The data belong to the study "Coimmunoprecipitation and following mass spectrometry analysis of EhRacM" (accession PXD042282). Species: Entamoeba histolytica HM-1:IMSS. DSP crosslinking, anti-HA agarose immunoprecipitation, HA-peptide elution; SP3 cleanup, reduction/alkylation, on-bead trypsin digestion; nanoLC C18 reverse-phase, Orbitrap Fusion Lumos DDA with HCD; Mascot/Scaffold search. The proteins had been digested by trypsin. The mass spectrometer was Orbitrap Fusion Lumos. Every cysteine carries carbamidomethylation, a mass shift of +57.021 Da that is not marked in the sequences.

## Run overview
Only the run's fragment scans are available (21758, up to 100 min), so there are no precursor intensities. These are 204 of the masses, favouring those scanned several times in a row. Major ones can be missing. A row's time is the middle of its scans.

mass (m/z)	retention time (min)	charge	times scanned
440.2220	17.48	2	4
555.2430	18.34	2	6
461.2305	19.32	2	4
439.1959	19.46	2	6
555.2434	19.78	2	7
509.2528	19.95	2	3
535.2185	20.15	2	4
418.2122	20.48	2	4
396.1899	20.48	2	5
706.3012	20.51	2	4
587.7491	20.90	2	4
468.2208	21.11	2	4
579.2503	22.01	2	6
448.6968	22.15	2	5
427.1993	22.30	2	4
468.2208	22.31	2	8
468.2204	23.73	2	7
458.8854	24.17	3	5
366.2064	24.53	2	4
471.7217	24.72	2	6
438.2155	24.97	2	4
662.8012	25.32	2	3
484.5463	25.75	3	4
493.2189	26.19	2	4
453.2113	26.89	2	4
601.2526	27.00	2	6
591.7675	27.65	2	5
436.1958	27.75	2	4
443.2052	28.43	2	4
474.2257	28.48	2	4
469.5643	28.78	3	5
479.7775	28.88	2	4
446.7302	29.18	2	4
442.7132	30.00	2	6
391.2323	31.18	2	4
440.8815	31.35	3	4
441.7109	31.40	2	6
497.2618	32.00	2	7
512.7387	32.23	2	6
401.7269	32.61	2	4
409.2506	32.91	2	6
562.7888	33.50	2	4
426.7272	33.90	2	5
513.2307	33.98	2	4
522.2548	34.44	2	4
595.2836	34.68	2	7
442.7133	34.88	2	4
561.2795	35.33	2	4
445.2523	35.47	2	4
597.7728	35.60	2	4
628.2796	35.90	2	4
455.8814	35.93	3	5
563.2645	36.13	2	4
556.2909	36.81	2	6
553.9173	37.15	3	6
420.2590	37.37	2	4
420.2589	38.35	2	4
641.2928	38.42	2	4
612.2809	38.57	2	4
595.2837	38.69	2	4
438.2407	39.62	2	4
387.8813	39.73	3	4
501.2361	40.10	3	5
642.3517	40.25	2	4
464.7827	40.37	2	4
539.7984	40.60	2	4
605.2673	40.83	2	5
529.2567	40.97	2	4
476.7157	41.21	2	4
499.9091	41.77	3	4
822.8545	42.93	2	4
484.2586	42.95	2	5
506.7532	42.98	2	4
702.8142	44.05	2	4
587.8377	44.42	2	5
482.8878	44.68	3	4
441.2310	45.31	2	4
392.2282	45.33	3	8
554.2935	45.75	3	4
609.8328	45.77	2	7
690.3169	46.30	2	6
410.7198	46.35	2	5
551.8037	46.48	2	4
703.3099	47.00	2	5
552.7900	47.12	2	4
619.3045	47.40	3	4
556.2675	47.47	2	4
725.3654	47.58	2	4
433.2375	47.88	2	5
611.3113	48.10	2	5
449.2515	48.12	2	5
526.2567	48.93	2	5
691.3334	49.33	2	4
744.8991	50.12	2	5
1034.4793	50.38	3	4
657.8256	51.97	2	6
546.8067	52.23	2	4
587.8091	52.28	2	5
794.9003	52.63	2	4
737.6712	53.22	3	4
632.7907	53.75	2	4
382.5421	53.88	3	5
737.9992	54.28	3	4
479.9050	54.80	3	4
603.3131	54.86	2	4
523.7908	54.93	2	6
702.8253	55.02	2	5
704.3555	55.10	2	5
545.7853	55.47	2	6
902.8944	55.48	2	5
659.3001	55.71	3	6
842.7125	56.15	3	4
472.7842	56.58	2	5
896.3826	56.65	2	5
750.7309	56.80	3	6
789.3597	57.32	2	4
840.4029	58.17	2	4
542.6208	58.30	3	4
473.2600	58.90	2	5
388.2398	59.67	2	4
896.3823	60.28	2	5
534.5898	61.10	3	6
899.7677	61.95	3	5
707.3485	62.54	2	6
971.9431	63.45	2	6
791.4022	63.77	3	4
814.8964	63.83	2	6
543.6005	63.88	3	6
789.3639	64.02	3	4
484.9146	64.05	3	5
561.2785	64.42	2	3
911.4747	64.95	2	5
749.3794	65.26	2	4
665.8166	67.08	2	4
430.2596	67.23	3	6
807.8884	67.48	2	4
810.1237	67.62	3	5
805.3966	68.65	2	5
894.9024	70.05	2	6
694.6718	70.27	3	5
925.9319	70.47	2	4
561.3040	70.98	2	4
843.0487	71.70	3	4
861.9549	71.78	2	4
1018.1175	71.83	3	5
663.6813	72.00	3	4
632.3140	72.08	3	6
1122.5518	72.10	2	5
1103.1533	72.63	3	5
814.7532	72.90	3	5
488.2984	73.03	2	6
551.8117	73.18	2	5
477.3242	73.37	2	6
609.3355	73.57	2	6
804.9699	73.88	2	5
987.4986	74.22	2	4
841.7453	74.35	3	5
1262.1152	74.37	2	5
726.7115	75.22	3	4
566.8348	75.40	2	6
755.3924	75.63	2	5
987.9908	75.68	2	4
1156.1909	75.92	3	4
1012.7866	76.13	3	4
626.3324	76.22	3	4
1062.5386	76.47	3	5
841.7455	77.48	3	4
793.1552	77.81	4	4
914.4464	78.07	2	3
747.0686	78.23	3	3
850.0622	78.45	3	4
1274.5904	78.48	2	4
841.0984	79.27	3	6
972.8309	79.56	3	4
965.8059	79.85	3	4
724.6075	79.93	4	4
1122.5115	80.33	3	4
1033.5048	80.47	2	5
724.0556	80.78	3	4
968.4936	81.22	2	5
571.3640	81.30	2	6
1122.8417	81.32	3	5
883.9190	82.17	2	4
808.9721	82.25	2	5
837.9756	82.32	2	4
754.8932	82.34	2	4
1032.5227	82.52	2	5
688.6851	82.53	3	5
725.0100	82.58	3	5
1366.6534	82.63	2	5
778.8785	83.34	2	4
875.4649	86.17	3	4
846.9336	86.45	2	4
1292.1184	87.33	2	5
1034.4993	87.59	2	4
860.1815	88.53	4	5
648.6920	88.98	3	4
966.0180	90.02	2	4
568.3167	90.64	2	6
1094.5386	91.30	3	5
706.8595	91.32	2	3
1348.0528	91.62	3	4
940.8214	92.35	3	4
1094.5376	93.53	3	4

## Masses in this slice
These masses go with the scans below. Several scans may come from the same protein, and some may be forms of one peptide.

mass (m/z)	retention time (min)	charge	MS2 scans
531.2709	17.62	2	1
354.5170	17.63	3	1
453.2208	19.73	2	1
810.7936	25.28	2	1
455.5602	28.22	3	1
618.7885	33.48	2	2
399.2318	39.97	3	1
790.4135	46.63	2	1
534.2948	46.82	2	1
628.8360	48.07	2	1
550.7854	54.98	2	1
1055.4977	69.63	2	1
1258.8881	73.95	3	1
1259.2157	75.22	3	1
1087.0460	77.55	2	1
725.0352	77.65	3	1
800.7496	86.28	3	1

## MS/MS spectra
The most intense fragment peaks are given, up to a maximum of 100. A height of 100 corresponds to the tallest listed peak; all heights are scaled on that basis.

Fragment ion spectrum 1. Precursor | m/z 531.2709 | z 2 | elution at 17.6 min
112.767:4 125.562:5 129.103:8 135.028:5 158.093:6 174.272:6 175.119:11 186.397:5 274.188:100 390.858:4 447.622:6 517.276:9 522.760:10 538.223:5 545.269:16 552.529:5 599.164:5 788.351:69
Matched peaks: {"y1 +R": 175.119, "y2 +V": 274.188, "y4 +QD": 517.276, "b5": 545.269, "b7 +QD": 788.351, "y1-17": 158.093, "prec-17^2": 522.760}
Peptide: RSVSDQDVR (confidence 0.90)
Protein: Cell division cycle protein 48, putative (EHI_045120, C4LTC5)

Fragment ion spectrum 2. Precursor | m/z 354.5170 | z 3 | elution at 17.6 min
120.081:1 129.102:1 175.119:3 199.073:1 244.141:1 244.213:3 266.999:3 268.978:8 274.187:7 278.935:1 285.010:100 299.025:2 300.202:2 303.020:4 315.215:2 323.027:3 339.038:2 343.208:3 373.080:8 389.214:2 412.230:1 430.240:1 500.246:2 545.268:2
Same neutral mass as scan 1, in a different charge state and at about the same time. Shared peaks include scan 1's b5, y1 and y2.
Matched peaks: {"y1 +R": 175.119, "y2 +V": 274.187, "y3 +D": 389.214, "b2 +RS": 244.141, "b3 +V": 343.208, "b4 +S": 430.240, "b5 +D": 545.268, "y4-17": 500.246, "b4-18": 412.230, "a3": 315.215}
Peptide: RSVSDQDVR (confidence 0.90)
Protein: Cell division cycle protein 48, putative (EHI_045120, C4LTC5)

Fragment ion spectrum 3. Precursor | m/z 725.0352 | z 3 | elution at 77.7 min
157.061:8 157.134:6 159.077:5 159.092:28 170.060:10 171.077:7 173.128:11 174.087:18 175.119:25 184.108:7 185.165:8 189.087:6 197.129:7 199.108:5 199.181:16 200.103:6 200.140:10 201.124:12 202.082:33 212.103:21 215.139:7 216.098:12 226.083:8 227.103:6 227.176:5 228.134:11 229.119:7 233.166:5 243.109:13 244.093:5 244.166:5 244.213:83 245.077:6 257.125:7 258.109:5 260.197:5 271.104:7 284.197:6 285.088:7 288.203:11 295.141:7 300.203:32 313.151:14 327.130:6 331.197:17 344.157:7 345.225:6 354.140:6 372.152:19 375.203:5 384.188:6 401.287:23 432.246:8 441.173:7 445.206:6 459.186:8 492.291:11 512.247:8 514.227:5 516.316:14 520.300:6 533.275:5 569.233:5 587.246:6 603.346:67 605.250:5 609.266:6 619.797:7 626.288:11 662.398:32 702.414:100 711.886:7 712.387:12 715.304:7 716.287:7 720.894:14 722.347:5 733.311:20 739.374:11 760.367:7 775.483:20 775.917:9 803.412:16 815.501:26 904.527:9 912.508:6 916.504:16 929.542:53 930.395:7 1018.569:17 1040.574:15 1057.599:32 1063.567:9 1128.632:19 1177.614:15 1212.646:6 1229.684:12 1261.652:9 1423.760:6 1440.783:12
Matched peaks: {"y1 +R": 175.119, "y2 +L": 288.203, "y3 +L": 401.287, "y4 +D": 516.316, "y5 +S": 603.346, "y6 +V": 702.414, "y7 +L": 815.501, "y8 +N": 929.542, "y9 +Q": 1057.599, "y10 +A": 1128.632, "y11 +T": 1229.684, "y13 +PN": 1440.783, "y13^2": 720.894, "b2 +NS": 202.082, "b6": 605.250, "b7 +Q": 733.311, "y8-17": 912.508, "y9-17": 1040.574, "y9-18^2": 520.300, "y13-17": 1423.760, "y13-18^2": 711.886, "y13-17^2": 712.387, "y14-18^2": 775.917, "b3-18": 271.104, "b4-18": 372.152, "b5-18": 459.186, "b6-18": 587.246, "b7-18": 715.304, "b7-17": 716.287, "a2": 174.087, "ST-18 internal": 171.077, "PN-28 internal": 184.108, "ST internal": 189.087, "LL-28 internal": 199.181, "AQ internal": 200.103, "NL-28 internal": 200.140, "DL-28 internal": 201.124, "PN internal": 212.103, "SQ internal": 216.098, "LL internal": 227.176, "NL internal": 228.134, "DL internal": 229.119, "QN internal": 243.109, "QQ internal": 257.125, "PNT-18 internal": 295.141, "PNT internal": 313.151, "SQQ internal": 344.157, "PNTA internal": 384.188, "TSQQ internal": 445.206, "PNTAQ internal": 512.247, "PNTAQN internal": 626.288}
Peptide: NSSTSQQPNTAQNLVSDLLR (confidence 0.99)
Protein: Cell division cycle protein 48, putative (EHI_045120, C4LTC5)

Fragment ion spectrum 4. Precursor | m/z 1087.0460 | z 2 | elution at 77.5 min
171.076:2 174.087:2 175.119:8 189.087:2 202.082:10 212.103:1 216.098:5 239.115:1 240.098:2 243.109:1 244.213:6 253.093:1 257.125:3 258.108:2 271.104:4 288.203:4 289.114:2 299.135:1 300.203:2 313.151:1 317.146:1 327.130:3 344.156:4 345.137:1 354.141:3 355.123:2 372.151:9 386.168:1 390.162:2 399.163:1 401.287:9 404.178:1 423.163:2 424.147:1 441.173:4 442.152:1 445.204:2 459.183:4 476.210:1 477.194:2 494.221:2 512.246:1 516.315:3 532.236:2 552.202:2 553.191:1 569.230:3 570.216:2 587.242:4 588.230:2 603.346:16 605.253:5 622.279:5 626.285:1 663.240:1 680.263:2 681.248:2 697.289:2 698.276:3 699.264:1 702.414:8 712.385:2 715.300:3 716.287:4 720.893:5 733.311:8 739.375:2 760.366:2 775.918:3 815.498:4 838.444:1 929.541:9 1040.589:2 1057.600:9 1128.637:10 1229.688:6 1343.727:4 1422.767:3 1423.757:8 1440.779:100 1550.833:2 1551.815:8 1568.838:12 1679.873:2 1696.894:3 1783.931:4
The same neutral mass as scan 3, at another charge and at about the same time. The peaks in common include scan 3's y6, y7, y8, y9, y10, y11, y13 and y13^2.
Matched peaks: {"y1 +R": 175.119, "y2 +L": 288.203, "y3 +L": 401.287, "y4 +D": 516.315, "y5 +S": 603.346, "y6 +V": 702.414, "y7 +L": 815.498, "y8 +N": 929.541, "y9 +Q": 1057.600, "y10 +A": 1128.637, "y11 +T": 1229.688, "y12 +N": 1343.727, "y13 +P": 1440.779, "y13^2": 720.893, "y14 +Q": 1568.838, "y15 +Q": 1696.894, "y16 +S": 1783.931, "b2 +NS": 202.082, "b3 +S": 289.114, "b4 +T": 390.162, "b5 +S": 477.194, "b6 +Q": 605.253, "b7 +Q": 733.311, "y13-18": 1422.767, "y13-17": 1423.757, "y13-17^2": 712.385, "y14-18": 1550.833, "y14-17": 1551.815, "y14-18^2": 775.918, "y15-17": 1679.873, "b3-18": 271.104, "b4-18": 372.151, "b5-18": 459.183, "b6-18": 587.242, "b6-17": 588.230, "b7-18": 715.300, "b7-17": 716.287, "a2": 174.087, "ST-18 internal": 171.076, "ST internal": 189.087, "PN internal": 212.103, "SQ internal": 216.098, "QN internal": 243.109, "QQ internal": 257.125, "TSQ-18 internal": 299.135, "PNT internal": 313.151, "TSQ internal": 317.146, "SQQ internal": 344.156, "STSQ internal": 404.178, "TSQQ internal": 445.204, "PNTAQ internal": 512.246, "PNTAQN internal": 626.285}
Peptide: NSSTSQQPNTAQNLVSDLLR (confidence 0.99)
Protein: Cell division cycle protein 48, putative (EHI_045120, C4LTC5)

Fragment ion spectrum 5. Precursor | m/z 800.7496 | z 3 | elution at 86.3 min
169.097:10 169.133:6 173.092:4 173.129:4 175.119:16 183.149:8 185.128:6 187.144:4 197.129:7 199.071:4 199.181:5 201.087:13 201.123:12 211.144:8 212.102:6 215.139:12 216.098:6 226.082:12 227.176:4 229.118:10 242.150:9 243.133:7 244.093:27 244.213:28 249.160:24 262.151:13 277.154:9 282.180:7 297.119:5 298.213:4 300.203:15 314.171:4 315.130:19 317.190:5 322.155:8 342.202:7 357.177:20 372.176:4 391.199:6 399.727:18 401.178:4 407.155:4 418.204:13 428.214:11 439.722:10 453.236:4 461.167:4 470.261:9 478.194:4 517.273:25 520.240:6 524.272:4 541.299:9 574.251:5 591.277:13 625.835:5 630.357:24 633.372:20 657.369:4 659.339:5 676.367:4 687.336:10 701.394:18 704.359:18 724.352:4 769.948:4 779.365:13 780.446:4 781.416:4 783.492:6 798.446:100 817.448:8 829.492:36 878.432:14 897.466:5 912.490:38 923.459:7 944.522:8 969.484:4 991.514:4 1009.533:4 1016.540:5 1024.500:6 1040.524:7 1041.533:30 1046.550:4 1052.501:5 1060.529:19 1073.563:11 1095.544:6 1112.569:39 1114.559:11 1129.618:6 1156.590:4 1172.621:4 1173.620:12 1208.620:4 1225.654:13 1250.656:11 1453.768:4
Matched peaks: {"y1 +R": 175.119, "y5": 633.372, "y5^2": 317.190, "y7 +PV": 829.492, "y8 +D": 944.522, "y9 +E": 1073.563, "y10 +V": 1172.621, "b2 +EI": 243.133, "b3 +E": 372.176, "b6-18": 724.352, "a2": 215.139, "y10 isotope": 1173.620}
Peptide: EIEIQESGLDIVEDPVPFITR picked at isotope +1 (confidence 0.90)
Protein: Cell division cycle protein 48, putative (EHI_045120, C4LTC5)

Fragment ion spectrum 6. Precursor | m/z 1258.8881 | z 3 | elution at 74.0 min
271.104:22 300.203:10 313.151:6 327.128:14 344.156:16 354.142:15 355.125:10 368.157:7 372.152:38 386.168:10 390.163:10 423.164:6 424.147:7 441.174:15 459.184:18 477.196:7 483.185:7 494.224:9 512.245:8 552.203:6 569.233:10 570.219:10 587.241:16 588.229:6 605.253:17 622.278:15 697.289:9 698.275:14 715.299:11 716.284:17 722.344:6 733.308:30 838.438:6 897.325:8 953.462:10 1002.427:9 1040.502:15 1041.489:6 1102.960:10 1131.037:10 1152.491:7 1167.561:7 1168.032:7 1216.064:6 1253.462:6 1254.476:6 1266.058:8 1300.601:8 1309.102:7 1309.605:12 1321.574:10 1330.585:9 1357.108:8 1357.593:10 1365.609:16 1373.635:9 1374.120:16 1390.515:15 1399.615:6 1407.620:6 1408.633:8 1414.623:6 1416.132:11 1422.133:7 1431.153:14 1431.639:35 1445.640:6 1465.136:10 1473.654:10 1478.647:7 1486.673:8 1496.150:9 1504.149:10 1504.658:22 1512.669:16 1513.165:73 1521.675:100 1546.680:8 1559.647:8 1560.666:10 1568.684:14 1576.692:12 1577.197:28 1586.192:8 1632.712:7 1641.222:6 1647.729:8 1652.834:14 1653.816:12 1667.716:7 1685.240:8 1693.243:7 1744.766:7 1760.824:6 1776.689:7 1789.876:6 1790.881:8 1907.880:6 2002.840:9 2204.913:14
Relative to scan 3, this peptide measures about 1601.56 Da heavier. Recurring here: scan 3's b6 and b7. Shifted by that mass, divided by the ion's charge: that scan's y1 to 1776.689 (y15 here), y3 to 2002.840 (y17 here), y5 to 2204.913 (y19 here), y13^2 to 1521.675 (y27^2 here).
Matched peaks: {"y8": 897.325, "y11 +NQN": 1253.462, "y12 +H": 1390.515, "y15 +RDD": 1776.689, "y17 +LL": 2002.840, "y19 +SD": 2204.913, "y19^2": 1102.960, "y20^2 +V": 1152.491, "y22^2 +NL": 1266.058, "y24^2 +AQ": 1365.609, "y25^2 +T": 1416.132, "y27^2 +PN": 1521.675, "y30^2 +SQQ": 1693.243, "b4": 390.163, "b5 +S": 477.196, "b6 +Q": 605.253, "b7 +Q": 733.308, "y23-17^2": 1321.574, "y24-17^2": 1357.108, "y25-17^2": 1407.620, "y27-18^2": 1512.669, "y27-17^2": 1513.165, "y28-18^2": 1576.692, "y28-17^2": 1577.197, "y29-17^2": 1641.222, "b3-18": 271.104, "b4-18": 372.152, "b5-18": 459.184, "b6-18": 587.241, "b6-17": 588.229, "b7-18": 715.299, "b7-17": 716.284, "b24-18^2": 1309.605, "b25-18^2": 1373.635, "b25-17^2": 1374.120, "b26-17^2": 1431.153, "PNT internal": 313.151, "SQQ internal": 344.156, "PNTAQ internal": 512.245, "y11 isotope": 1254.476}
Peptide: NSSTSQQPNTAQNLVSDLLRDDHNQNNGNGEEDY (confidence 0.90)
Protein: Cell division cycle protein 48, putative (EHI_045120, C4LTC5)

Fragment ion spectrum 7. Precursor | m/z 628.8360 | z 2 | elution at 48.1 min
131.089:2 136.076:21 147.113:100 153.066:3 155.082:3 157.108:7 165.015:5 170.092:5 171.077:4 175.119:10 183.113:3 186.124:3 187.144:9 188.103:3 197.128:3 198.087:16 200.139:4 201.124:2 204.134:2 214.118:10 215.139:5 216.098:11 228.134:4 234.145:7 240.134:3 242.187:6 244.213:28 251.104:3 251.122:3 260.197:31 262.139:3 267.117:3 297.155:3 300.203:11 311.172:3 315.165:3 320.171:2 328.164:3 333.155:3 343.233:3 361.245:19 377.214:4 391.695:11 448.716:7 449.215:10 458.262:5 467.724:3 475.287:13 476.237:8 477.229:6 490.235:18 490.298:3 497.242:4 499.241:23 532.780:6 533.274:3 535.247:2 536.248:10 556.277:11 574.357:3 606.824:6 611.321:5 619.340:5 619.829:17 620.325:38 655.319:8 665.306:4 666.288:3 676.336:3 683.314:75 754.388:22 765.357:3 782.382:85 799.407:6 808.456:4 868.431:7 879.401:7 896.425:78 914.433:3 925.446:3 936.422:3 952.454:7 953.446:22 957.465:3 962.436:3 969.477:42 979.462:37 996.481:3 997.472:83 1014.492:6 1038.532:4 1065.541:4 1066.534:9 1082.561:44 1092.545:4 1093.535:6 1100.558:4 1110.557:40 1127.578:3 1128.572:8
Matched peaks: {"y1 +K": 147.113, "y2 +L": 260.197, "y3 +T": 361.245, "y4 +N": 475.287, "y5 +V": 574.357, "y7 +SF": 808.456, "y9 +YE": 1100.558, "b2 +RY": 320.171, "b3 +E": 449.215, "b4 +S": 536.248, "b5 +F": 683.314, "b6 +V": 782.382, "b6^2": 391.695, "b7 +N": 896.425, "b7^2": 448.716, "b8 +T": 997.472, "b8^2": 499.241, "b9 +L": 1110.557, "y2-18": 242.187, "y3-18": 343.233, "y4-17": 458.262, "y9-18": 1082.561, "b5-18": 665.306, "b5-17": 666.288, "b5-18^2": 333.155, "b6-17": 765.357, "b7-17": 879.401, "b8-18": 979.462, "b8-18^2": 490.235, "b9-18": 1092.545, "b9-17": 1093.535, "a5": 655.319, "a6": 754.388, "a7": 868.431, "a8": 969.477, "prec-18^2": 619.829, "prec-17^2": 620.325, "VN-28 internal": 186.124, "TL-28 internal": 187.144, "NT-28 internal": 188.103, "TL-18 internal": 197.128, "NT-18 internal": 198.087, "VN internal": 214.118, "TL internal": 215.139, "NT internal": 216.098, "VNT-18 internal": 297.155, "VNT internal": 315.165, "immonium Y": 136.076}
Peptide: RYESFVNTLK (confidence 0.99)
Protein: Cell division cycle protein 48, putative (EHI_045120, C4LTC5)

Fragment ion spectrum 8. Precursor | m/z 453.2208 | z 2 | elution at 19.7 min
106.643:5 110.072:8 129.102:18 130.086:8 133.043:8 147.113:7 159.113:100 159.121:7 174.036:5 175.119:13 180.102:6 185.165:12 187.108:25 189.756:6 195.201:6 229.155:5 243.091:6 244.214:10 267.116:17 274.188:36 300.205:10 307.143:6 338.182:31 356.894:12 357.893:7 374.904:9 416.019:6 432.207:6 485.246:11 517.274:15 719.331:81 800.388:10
Compared with scan 1, the neutral mass is about 156.10 Da lighter. Shared peaks include scan 1's y1, y2 and y4.
Matched peaks: {"y1 +R": 175.119, "y2 +V": 274.188, "y4 +QD": 517.274, "y6 +SD": 719.331, "b2 +SV": 187.108, "y7-18": 800.388, "a2": 159.113}
Peptide: SVSDQDVR (confidence 0.98)
Protein: Cell division cycle protein 48, putative (EHI_045120, C4LTC5)

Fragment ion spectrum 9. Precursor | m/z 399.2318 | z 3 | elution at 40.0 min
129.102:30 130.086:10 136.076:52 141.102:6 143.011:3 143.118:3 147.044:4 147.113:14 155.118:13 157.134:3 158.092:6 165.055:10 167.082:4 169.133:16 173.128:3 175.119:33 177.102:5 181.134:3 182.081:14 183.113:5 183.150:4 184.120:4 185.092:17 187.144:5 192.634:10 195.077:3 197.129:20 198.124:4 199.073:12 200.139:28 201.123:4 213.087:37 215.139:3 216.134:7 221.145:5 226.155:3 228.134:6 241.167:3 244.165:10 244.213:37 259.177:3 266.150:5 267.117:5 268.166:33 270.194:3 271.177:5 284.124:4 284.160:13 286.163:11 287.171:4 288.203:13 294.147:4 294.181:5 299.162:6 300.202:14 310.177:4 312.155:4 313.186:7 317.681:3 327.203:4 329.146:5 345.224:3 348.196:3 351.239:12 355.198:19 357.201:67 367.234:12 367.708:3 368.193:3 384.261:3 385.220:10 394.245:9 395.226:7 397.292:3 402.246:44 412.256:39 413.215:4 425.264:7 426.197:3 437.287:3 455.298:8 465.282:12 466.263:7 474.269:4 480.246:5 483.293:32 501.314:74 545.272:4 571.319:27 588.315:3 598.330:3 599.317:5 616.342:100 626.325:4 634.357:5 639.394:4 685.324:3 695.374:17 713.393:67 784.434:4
Matched peaks: {"y1 +R": 175.119, "y2 +L": 288.203, "y3 +N": 402.246, "y4 +V": 501.314, "y5 +D": 616.342, "y6 +P": 713.393, "y6^2": 357.201, "y7 +A": 784.434, "b2 +KS": 216.134, "b3 +P": 313.186, "b4 +V": 412.256, "b5 +A": 483.293, "b7 +PD": 695.374, "y1-17": 158.092, "y2-18": 270.194, "y2-17": 271.177, "y3-17": 385.220, "y5-18": 598.330, "y5-17": 599.317, "b2-18": 198.124, "b4-18": 394.245, "b4-17": 395.226, "b5-18": 465.282, "b5-17": 466.263, "a4": 384.261, "a5": 455.298, "SP-18 internal": 167.082, "PV-28 internal": 169.133, "SP internal": 185.092, "PV internal": 197.129, "NL-28 internal": 200.139, "PD internal": 213.087, "NL internal": 228.134, "SPV-18 internal": 266.150, "PVA internal": 268.166, "APD internal": 284.124, "SPV internal": 284.160, "PDV internal": 312.155, "VNL internal": 327.203, "DVN internal": 329.146, "SPVA internal": 355.198, "PDVN internal": 426.197, "PVAPD internal": 480.246}
Peptide: KSPVAPDVNLR (confidence 0.99)
Protein: Cell division cycle protein 48, putative (EHI_045120, C4LTC5)

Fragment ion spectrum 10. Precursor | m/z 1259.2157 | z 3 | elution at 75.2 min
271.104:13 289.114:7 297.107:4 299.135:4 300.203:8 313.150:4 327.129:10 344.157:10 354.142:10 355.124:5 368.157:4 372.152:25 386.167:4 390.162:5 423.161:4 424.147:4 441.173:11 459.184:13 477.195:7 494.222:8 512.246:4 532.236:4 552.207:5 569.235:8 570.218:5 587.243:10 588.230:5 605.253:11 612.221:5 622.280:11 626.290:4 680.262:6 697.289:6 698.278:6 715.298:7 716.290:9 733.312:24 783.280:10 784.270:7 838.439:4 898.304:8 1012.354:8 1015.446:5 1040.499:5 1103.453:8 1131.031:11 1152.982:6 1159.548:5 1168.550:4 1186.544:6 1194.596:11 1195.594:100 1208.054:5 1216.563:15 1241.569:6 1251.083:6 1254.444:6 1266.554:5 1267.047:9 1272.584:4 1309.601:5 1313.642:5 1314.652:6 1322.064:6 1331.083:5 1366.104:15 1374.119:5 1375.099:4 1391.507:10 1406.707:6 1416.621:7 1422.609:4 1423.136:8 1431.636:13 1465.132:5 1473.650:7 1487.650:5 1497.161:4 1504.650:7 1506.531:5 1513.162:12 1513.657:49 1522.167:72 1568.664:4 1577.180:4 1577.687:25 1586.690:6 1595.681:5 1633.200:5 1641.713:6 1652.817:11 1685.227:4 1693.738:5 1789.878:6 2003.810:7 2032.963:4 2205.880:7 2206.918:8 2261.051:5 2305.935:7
Compared with scan 6, the neutral mass is about 0.98 Da heavier. Recurring here: scan 6's b4, b5, b6 and b7. Moved by the same mass: scan 6's y8 to 898.304, y11 to 1254.444, y12 to 1391.507, y17 to 2003.810, y19 to 2205.880.
Matched peaks: {"y2 +DY": 297.107, "y5 +GEE": 612.221, "y7 +GN": 783.280, "y8 +N[Deamidated]": 898.304, "y9 +N": 1012.354, "y11 +NQ": 1254.444, "y12 +H": 1391.507, "y13 +D": 1506.531, "y17": 2003.810, "y19 +SD": 2205.880, "y19^2": 1103.453, "y20^2 +V": 1152.982, "y22^2 +NL": 1266.554, "y24^2 +AQ": 1366.104, "y25^2 +T": 1416.621, "y26^2 +N": 1473.650, "y27^2 +P": 1522.167, "y30^2 +SQQ": 1693.738, "b3 +NSS": 289.114, "b4 +T": 390.162, "b5 +S": 477.195, "b6 +Q": 605.253, "b7 +Q": 733.312, "b27^2": 1497.161, "y23-17^2": 1322.064, "y26-17^2": 1465.132, "y27-18^2": 1513.162, "y27-17^2": 1513.657, "y28-18^2": 1577.180, "y28-17^2": 1577.687, "y29-17^2": 1641.713, "y30-17^2": 1685.227, "b3-18": 271.104, "b4-18": 372.152, "b5-18": 459.184, "b6-18": 587.243, "b6-17": 588.230, "b7-18": 715.298, "b7-17": 716.290, "b24-18^2": 1309.601, "b25-17^2": 1374.119, "PNT internal": 313.150, "SQQ internal": 344.157, "PNTAQ internal": 512.246, "PNTAQN internal": 626.290, "y22^2 isotope": 1267.047}
Peptide: NSSTSQQPNTAQNLVSDLLRDDHNQNN[Deamidated]GNGEEDY (confidence 0.70); else NSSTSQQPNTAQNLVSDLLRDDHNQNNGN[Deamidated]GEEDY (confidence 0.25)
The peaks do not settle the modification site.
Protein: Cell division cycle protein 48, putative (EHI_045120, C4LTC5)

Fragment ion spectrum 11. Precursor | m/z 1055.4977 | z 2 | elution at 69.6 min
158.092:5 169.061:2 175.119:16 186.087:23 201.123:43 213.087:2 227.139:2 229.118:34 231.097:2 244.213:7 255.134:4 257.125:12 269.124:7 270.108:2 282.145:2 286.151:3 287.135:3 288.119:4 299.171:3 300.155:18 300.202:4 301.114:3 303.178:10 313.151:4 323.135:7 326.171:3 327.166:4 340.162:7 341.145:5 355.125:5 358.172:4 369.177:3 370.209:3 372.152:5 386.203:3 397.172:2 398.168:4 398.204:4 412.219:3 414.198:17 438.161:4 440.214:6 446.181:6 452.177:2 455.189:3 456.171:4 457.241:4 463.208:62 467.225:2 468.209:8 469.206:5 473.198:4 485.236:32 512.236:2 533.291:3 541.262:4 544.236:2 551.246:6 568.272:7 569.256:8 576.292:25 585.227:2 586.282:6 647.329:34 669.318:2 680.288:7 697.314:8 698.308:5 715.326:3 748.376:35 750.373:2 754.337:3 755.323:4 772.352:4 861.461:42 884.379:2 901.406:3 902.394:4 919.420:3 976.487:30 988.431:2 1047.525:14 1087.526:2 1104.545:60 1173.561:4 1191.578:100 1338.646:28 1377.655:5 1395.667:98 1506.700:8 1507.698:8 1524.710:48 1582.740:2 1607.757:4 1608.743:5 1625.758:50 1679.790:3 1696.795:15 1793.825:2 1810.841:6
Matched peaks: {"y1 +R": 175.119, "y2 +Q": 303.178, "y3 +C": 463.208, "y4 +I": 576.292, "y5 +A": 647.329, "y6 +T": 748.376, "y7 +L": 861.461, "y8 +D": 976.487, "y9 +A": 1047.525, "y10 +G": 1104.545, "y11 +S": 1191.578, "y12 +F": 1338.646, "y13 +G": 1395.667, "y14 +E": 1524.710, "y15 +T": 1625.758, "y16 +A": 1696.795, "y17 +N": 1810.841, "b2 +DI": 229.118, "b3 +A": 300.155, "b4 +N": 414.198, "b5 +A": 485.236, "b6 +T": 586.282, "b7 +E": 715.326, "b8 +G": 772.352, "b9 +F": 919.420, "y1-17": 158.092, "y2-17": 286.151, "y3-17": 446.181, "y10-17": 1087.526, "y11-18": 1173.561, "y13-18": 1377.655, "y14-18": 1506.700, "y15-18": 1607.757, "y15-17": 1608.743, "y17-17": 1793.825, "b3-18": 282.145, "b4-17": 397.172, "b5-18": 467.225, "b5-17": 468.209, "b6-18": 568.272, "b6-17": 569.256, "b7-18": 697.314, "b8-18": 754.337, "b8-17": 755.323, "b9-18": 901.406, "b9-17": 902.394, "b10-18": 988.431, "a2": 201.123, "a4": 386.203, "a5": 457.241, "AN internal": 186.087, "TE-18 internal": 213.087, "TE internal": 231.097, "ANA internal": 257.125, "NAT-18 internal": 269.124, "TEG-18 internal": 270.108, "NAT internal": 287.135, "TEG internal": 288.119, "IAN internal": 299.171, "ANAT internal": 358.172, "IANA internal": 370.209, "y14-18 isotope": 1507.698}
Peptide: DIANATEGFSGADLTAICQR (confidence 0.99)
Protein: Cell division cycle protein 48, putative (EHI_045120, C4LTC5)

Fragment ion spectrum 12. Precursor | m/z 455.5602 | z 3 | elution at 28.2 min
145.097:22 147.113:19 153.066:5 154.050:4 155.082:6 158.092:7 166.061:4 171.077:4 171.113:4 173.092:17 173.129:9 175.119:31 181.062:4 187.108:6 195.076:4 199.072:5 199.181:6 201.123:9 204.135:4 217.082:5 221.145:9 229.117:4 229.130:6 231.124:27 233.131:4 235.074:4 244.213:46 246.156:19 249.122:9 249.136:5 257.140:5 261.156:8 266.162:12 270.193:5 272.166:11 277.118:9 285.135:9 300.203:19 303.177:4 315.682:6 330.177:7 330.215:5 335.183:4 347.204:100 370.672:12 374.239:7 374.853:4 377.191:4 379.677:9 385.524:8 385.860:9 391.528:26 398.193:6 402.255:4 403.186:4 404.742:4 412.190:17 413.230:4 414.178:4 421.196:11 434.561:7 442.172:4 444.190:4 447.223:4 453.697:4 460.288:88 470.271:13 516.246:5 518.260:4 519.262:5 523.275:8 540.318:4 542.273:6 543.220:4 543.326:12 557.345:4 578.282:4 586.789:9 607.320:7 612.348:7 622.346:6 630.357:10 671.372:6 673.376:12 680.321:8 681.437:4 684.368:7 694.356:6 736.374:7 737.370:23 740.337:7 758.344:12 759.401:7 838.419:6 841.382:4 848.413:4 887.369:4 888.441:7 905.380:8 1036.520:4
Matched peaks: {"y1 +R": 175.119, "y2 +A": 246.156, "y3 +T": 347.204, "y4 +I": 460.288, "y5 +M[Oxidation]": 607.320, "y6 +S": 694.356, "b2 +KH": 266.162, "b3 +F": 413.230, "b4 +E": 542.273, "b6 +ES": 758.344, "b6^2": 379.677, "b7 +M[Oxidation]": 905.380, "y1-17": 158.092, "y2-17": 229.130, "y3-17": 330.177, "y5-64": 543.326, "y6-64": 630.357, "y7-64": 759.401, "y8-64": 888.441, "b2-17": 249.136, "b6-18": 740.337, "b6-18^2": 370.672, "b7-64": 841.382, "b7-18": 887.369, "b7-18^2": 444.190, "HFE internal": 414.178, "HFEE internal": 543.220}
Peptide: KHFEESM[Oxidation]ITAR (confidence 0.99)
Protein: Cell division cycle protein 48, putative (EHI_045120, C4LTC5)

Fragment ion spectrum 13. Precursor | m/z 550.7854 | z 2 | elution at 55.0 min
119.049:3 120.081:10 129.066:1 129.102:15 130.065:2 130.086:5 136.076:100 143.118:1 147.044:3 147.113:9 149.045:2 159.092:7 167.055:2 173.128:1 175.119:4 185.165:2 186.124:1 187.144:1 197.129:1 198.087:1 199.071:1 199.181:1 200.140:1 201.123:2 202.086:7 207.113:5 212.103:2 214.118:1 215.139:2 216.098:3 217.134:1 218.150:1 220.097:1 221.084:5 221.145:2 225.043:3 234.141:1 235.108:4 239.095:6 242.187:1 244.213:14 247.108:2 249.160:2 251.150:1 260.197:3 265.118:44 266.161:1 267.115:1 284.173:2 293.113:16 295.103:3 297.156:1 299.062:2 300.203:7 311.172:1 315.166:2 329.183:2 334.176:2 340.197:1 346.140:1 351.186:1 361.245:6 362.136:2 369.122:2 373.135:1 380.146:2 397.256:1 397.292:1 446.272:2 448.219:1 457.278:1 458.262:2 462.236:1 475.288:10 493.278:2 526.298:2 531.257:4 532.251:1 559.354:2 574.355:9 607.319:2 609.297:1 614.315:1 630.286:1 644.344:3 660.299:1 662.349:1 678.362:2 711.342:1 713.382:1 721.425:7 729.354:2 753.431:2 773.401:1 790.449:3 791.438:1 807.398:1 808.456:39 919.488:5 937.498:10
Relative to scan 7, this peptide measures about 156.10 Da lighter. The peaks in common include that scan's y1, y2, y3, y4, y5 and y7. Shifted by that mass: that scan's b3 to 293.113 (b2 here), b4 to 380.146 (b3 here).
Matched peaks: {"y1 +K": 147.113, "y2 +L": 260.197, "y3 +T": 361.245, "y4 +N": 475.288, "y5 +V": 574.355, "y6 +F": 721.425, "y7 +S": 808.456, "y8 +E": 937.498, "b2 +YE": 293.113, "b3 +S": 380.146, "y1-18": 129.102, "y1-17": 130.086, "y4-18": 457.278, "y4-17": 458.262, "y7-18": 790.449, "y8-18": 919.488, "b3-18": 362.136, "a2": 265.118, "VN-28 internal": 186.124, "TL-28 internal": 187.144, "TL-18 internal": 197.129, "NT-18 internal": 198.087, "SF-28 internal": 207.113, "VN internal": 214.118, "TL internal": 215.139, "NT internal": 216.098, "SF internal": 235.108, "VNT-18 internal": 297.156, "NTL-18 internal": 311.172, "VNT internal": 315.166, "NTL internal": 329.183, "SFV internal": 334.176, "SFVN internal": 448.219, "FVNT internal": 462.236, "immonium F": 120.081, "immonium Y": 136.076}
Peptide: YESFVNTLK (confidence 0.99)
Protein: Cell division cycle protein 48, putative (EHI_045120, C4LTC5)
Probable second peptide in the scan: LKENEVWNLELHK, 3+, precursor 551.30. Ions: b2 242.187, y2 284.173, y3 397.256, y4 526.298, b5 614.315, b6 713.382

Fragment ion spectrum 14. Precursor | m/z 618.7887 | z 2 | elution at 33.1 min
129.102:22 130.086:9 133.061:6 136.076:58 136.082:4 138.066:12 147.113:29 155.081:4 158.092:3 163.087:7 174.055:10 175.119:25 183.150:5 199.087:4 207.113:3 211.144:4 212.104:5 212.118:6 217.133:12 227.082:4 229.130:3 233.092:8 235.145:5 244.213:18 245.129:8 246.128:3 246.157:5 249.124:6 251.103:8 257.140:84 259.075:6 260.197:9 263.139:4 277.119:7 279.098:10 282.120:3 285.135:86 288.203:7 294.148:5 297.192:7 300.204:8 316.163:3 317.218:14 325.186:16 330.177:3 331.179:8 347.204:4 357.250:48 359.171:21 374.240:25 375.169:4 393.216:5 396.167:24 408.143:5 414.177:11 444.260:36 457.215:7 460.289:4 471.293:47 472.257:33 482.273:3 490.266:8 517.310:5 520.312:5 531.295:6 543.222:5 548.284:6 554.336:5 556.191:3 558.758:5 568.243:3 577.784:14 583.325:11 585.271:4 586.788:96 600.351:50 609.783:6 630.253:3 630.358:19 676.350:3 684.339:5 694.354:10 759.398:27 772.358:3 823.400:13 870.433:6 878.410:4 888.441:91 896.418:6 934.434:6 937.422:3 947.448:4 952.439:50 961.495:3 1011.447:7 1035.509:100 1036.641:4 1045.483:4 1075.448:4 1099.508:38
Against scan 12, the neutral mass is about 128.10 Da lighter. The peaks in common include that scan's y1, y2, y3, y4 and y6. Moved by the same mass: that scan's b3 to 285.135 (b2 here), b4 to 414.177 (b3 here), b6 to 630.253 (b5 here).
Matched peaks: {"y1 +R": 175.119, "y2 +A": 246.157, "y3 +T": 347.204, "y4 +I": 460.289, "y6 +SM[Oxidation]": 694.354, "y7 +E": 823.400, "y8 +E": 952.439, "y9 +F": 1099.508, "b2 +HF": 285.135, "b3 +E": 414.177, "b4 +E": 543.222, "b5 +S": 630.253, "y1-17": 158.092, "y2-17": 229.130, "y3-17": 330.177, "y6-64": 630.358, "y6-18": 676.350, "y7-64": 759.398, "y8-64": 888.441, "y8-18": 934.434, "y9-64": 1035.509, "b3-18": 396.167, "a2": 257.140, "prec-64^2": 586.788, "prec-18^2": 609.783}
Peptide: HFEESM[Oxidation]ITAR (confidence 0.99)
Protein: Cell division cycle protein 48, putative (EHI_045120, C4LTC5)
Probable second peptide in the scan: YDEM[Oxidation]VQYM[Oxidation]K, 2+, precursor 619.76. Ions: y1 147.113, b2 279.098, y2 294.148, b3 408.143, y3 457.215, y4 585.271, y5 684.339, y8 1075.448

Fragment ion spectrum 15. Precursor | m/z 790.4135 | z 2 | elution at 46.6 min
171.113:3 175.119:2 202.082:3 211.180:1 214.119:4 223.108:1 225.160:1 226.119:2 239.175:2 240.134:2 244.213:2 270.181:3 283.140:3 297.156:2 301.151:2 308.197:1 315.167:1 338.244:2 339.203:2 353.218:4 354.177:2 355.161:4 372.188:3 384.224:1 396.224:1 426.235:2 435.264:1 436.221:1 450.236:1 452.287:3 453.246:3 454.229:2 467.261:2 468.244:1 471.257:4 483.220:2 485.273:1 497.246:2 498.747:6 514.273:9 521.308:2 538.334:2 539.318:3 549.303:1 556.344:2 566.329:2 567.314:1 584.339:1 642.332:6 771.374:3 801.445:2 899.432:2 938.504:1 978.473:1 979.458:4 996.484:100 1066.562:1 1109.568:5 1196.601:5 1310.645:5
Matched peaks: {"y1 +R": 175.119, "y4 +PNQ": 514.273, "y5 +Q": 642.332, "y6 +E": 771.374, "y7 +Q": 899.432, "y8 +P": 996.484, "y8^2": 498.747, "y9 +I": 1109.568, "y10 +S": 1196.601, "y11 +N": 1310.645, "b2 +GL": 171.113, "b3 +V": 270.181, "b4 +N": 384.224, "b5 +S": 471.257, "b6 +I": 584.339, "b10": 1066.562, "y4-17": 497.246, "y8-18": 978.473, "y8-17": 979.458, "b5-18": 453.246, "b5-17": 454.229, "b6-18": 566.329, "b6-17": 567.314, "a6": 556.344, "NS internal": 202.082, "VN internal": 214.119, "PQ internal": 226.119, "VNS-18 internal": 283.140, "NSI-18 internal": 297.156, "VNS internal": 301.151, "NSI internal": 315.167, "IPQ internal": 339.203, "PQE internal": 355.161, "SIPQ internal": 426.235, "IPQE internal": 468.244, "PQEQ internal": 483.220}
Peptide: GLVNSIPQEQPNQR (confidence 0.99)
Protein: Cell division cycle protein 48, putative (EHI_045120, C4LTC5)

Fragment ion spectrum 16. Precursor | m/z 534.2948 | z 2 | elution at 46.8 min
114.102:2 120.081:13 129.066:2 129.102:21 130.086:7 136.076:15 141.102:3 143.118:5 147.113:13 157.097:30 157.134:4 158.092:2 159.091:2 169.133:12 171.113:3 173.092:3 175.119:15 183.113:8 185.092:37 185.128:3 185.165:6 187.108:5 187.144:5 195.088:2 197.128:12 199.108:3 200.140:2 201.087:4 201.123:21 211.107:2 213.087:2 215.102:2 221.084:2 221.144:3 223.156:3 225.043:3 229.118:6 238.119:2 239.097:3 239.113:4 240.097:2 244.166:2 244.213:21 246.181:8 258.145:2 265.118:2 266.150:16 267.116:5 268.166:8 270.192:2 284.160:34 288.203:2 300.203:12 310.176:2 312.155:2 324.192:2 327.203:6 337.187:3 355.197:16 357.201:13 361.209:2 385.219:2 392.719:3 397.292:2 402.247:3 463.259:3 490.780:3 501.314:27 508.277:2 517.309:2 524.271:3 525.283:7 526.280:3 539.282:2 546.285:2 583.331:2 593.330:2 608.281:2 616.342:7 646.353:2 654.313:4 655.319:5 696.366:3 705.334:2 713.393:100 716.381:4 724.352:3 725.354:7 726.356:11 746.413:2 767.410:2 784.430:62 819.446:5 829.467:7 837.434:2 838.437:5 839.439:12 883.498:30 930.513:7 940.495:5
Relative to scan 9, the neutral mass is about 128.10 Da lighter. The peaks in common include scan 9's y1, y2, y3, y4, y5, y6, y6^2 and y7. Shifted by that mass: scan 9's b3 to 185.092 (b2 here), b4 to 284.160 (b3 here), b5 to 355.197 (b4 here).
Matched peaks: {"y1 +R": 175.119, "y2 +L": 288.203, "y3 +N": 402.247, "y4 +V": 501.314, "y5 +D": 616.342, "y6 +P": 713.393, "y6^2": 357.201, "y7 +A": 784.430, "y7^2": 392.719, "y8 +V": 883.498, "y9^2 +P": 490.780, "b2 +SP": 185.092, "b3 +V": 284.160, "b4 +A": 355.197, "y1-17": 158.092, "y2-18": 270.192, "y3-17": 385.219, "y6-17": 696.366, "y7-17": 767.410, "b3-18": 266.150, "b4-18": 337.187, "a2": 157.097, "a4": 327.203, "VA-28 internal": 143.118, "PV-28 internal": 169.133, "VA internal": 171.113, "DV-28 internal": 187.108, "PV internal": 197.128, "PD internal": 213.087, "DV internal": 215.102, "PVA internal": 268.166, "PDV internal": 312.155, "PDVNL internal": 539.282}
Peptide: SPVAPDVNLR (confidence 0.99)
Protein: Cell division cycle protein 48, putative (EHI_045120, C4LTC5)
Probable second peptide in the scan: EVLAEYDVK, 2+, precursor 533.28. Ions: y1 147.113, b2 229.118, y2 246.181, y3 361.209, y4 524.271, y6 724.352, y7 837.434

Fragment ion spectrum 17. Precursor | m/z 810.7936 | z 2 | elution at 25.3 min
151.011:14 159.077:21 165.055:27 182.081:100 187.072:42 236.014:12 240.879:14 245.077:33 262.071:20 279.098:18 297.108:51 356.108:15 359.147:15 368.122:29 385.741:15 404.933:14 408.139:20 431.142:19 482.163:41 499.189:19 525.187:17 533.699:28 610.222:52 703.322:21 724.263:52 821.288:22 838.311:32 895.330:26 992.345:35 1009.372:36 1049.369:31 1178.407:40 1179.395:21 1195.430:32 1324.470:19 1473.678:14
Matched peaks: {"y1 +Y": 182.081, "y2 +D": 297.108, "b3 +DDH": 368.122, "b4 +N": 482.163, "b5 +Q": 610.222, "b6 +N": 724.263, "b7 +N": 838.311, "b8 +G": 895.330, "b9 +N": 1009.372, "b10^2 +G": 533.699, "b11 +E": 1195.430, "b12 +E": 1324.470, "y2-18": 279.098, "y3-18": 408.139, "b7-17": 821.288, "b9-17": 992.345, "b10-17": 1049.369, "b10-17^2": 525.187, "b11-17": 1178.407, "GE-28 internal": 159.077, "GE internal": 187.072, "ED internal": 245.077, "GEED internal": 431.142}
Peptide: DDHNQNNGNGEEDY (confidence 0.99)
Protein: Cell division cycle protein 48, putative (EHI_045120, C4LTC5)

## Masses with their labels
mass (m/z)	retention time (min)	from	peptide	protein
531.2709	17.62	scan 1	RSVSDQDVR	Cell division cycle protein 48, putative (C4LTC5)
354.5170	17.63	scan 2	RSVSDQDVR	Cell division cycle protein 48, putative (C4LTC5)
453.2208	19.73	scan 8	SVSDQDVR	Cell division cycle protein 48, putative (C4LTC5)
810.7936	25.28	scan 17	DDHNQNNGNGEEDY	Cell division cycle protein 48, putative (C4LTC5)
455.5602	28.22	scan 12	KHFEESM[Oxidation]ITAR	Cell division cycle protein 48, putative (C4LTC5)
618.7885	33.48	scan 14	HFEESM[Oxidation]ITAR	Cell division cycle protein 48, putative (C4LTC5)
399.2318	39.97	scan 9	KSPVAPDVNLR	Cell division cycle protein 48, putative (C4LTC5)
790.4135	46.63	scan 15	GLVNSIPQEQPNQR	Cell division cycle protein 48, putative (C4LTC5)
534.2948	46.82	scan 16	SPVAPDVNLR	Cell division cycle protein 48, putative (C4LTC5)
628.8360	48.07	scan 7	RYESFVNTLK	Cell division cycle protein 48, putative (C4LTC5)
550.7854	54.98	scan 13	YESFVNTLK	Cell division cycle protein 48, putative (C4LTC5)
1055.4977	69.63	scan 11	DIANATEGFSGADLTAICQR	Cell division cycle protein 48, putative (C4LTC5)
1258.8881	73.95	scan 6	NSSTSQQPNTAQNLVSDLLRDDHNQNNGNGEEDY	Cell division cycle protein 48, putative (C4LTC5)
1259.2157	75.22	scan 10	NSSTSQQPNTAQNLVSDLLRDDHNQNN[Deamidated]GNGEEDY (site uncertain)	Cell division cycle protein 48, putative (C4LTC5)
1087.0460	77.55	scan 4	NSSTSQQPNTAQNLVSDLLR	Cell division cycle protein 48, putative (C4LTC5)
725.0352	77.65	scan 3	NSSTSQQPNTAQNLVSDLLR	Cell division cycle protein 48, putative (C4LTC5)
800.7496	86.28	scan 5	EIEIQESGLDIVEDPVPFITR picked at isotope +1	Cell division cycle protein 48, putative (C4LTC5)

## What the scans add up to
- Scans 1, 2, 3, 4, 5, 6, 7, 8, 9, 10, 11, 12, 13, 14, 15, 16 and 17: 14 peptides of Cell division cycle protein 48, putative (EHI_045120, C4LTC5). These scans cover residues 650-680, 693-743 and 747-794 of its 794 residues.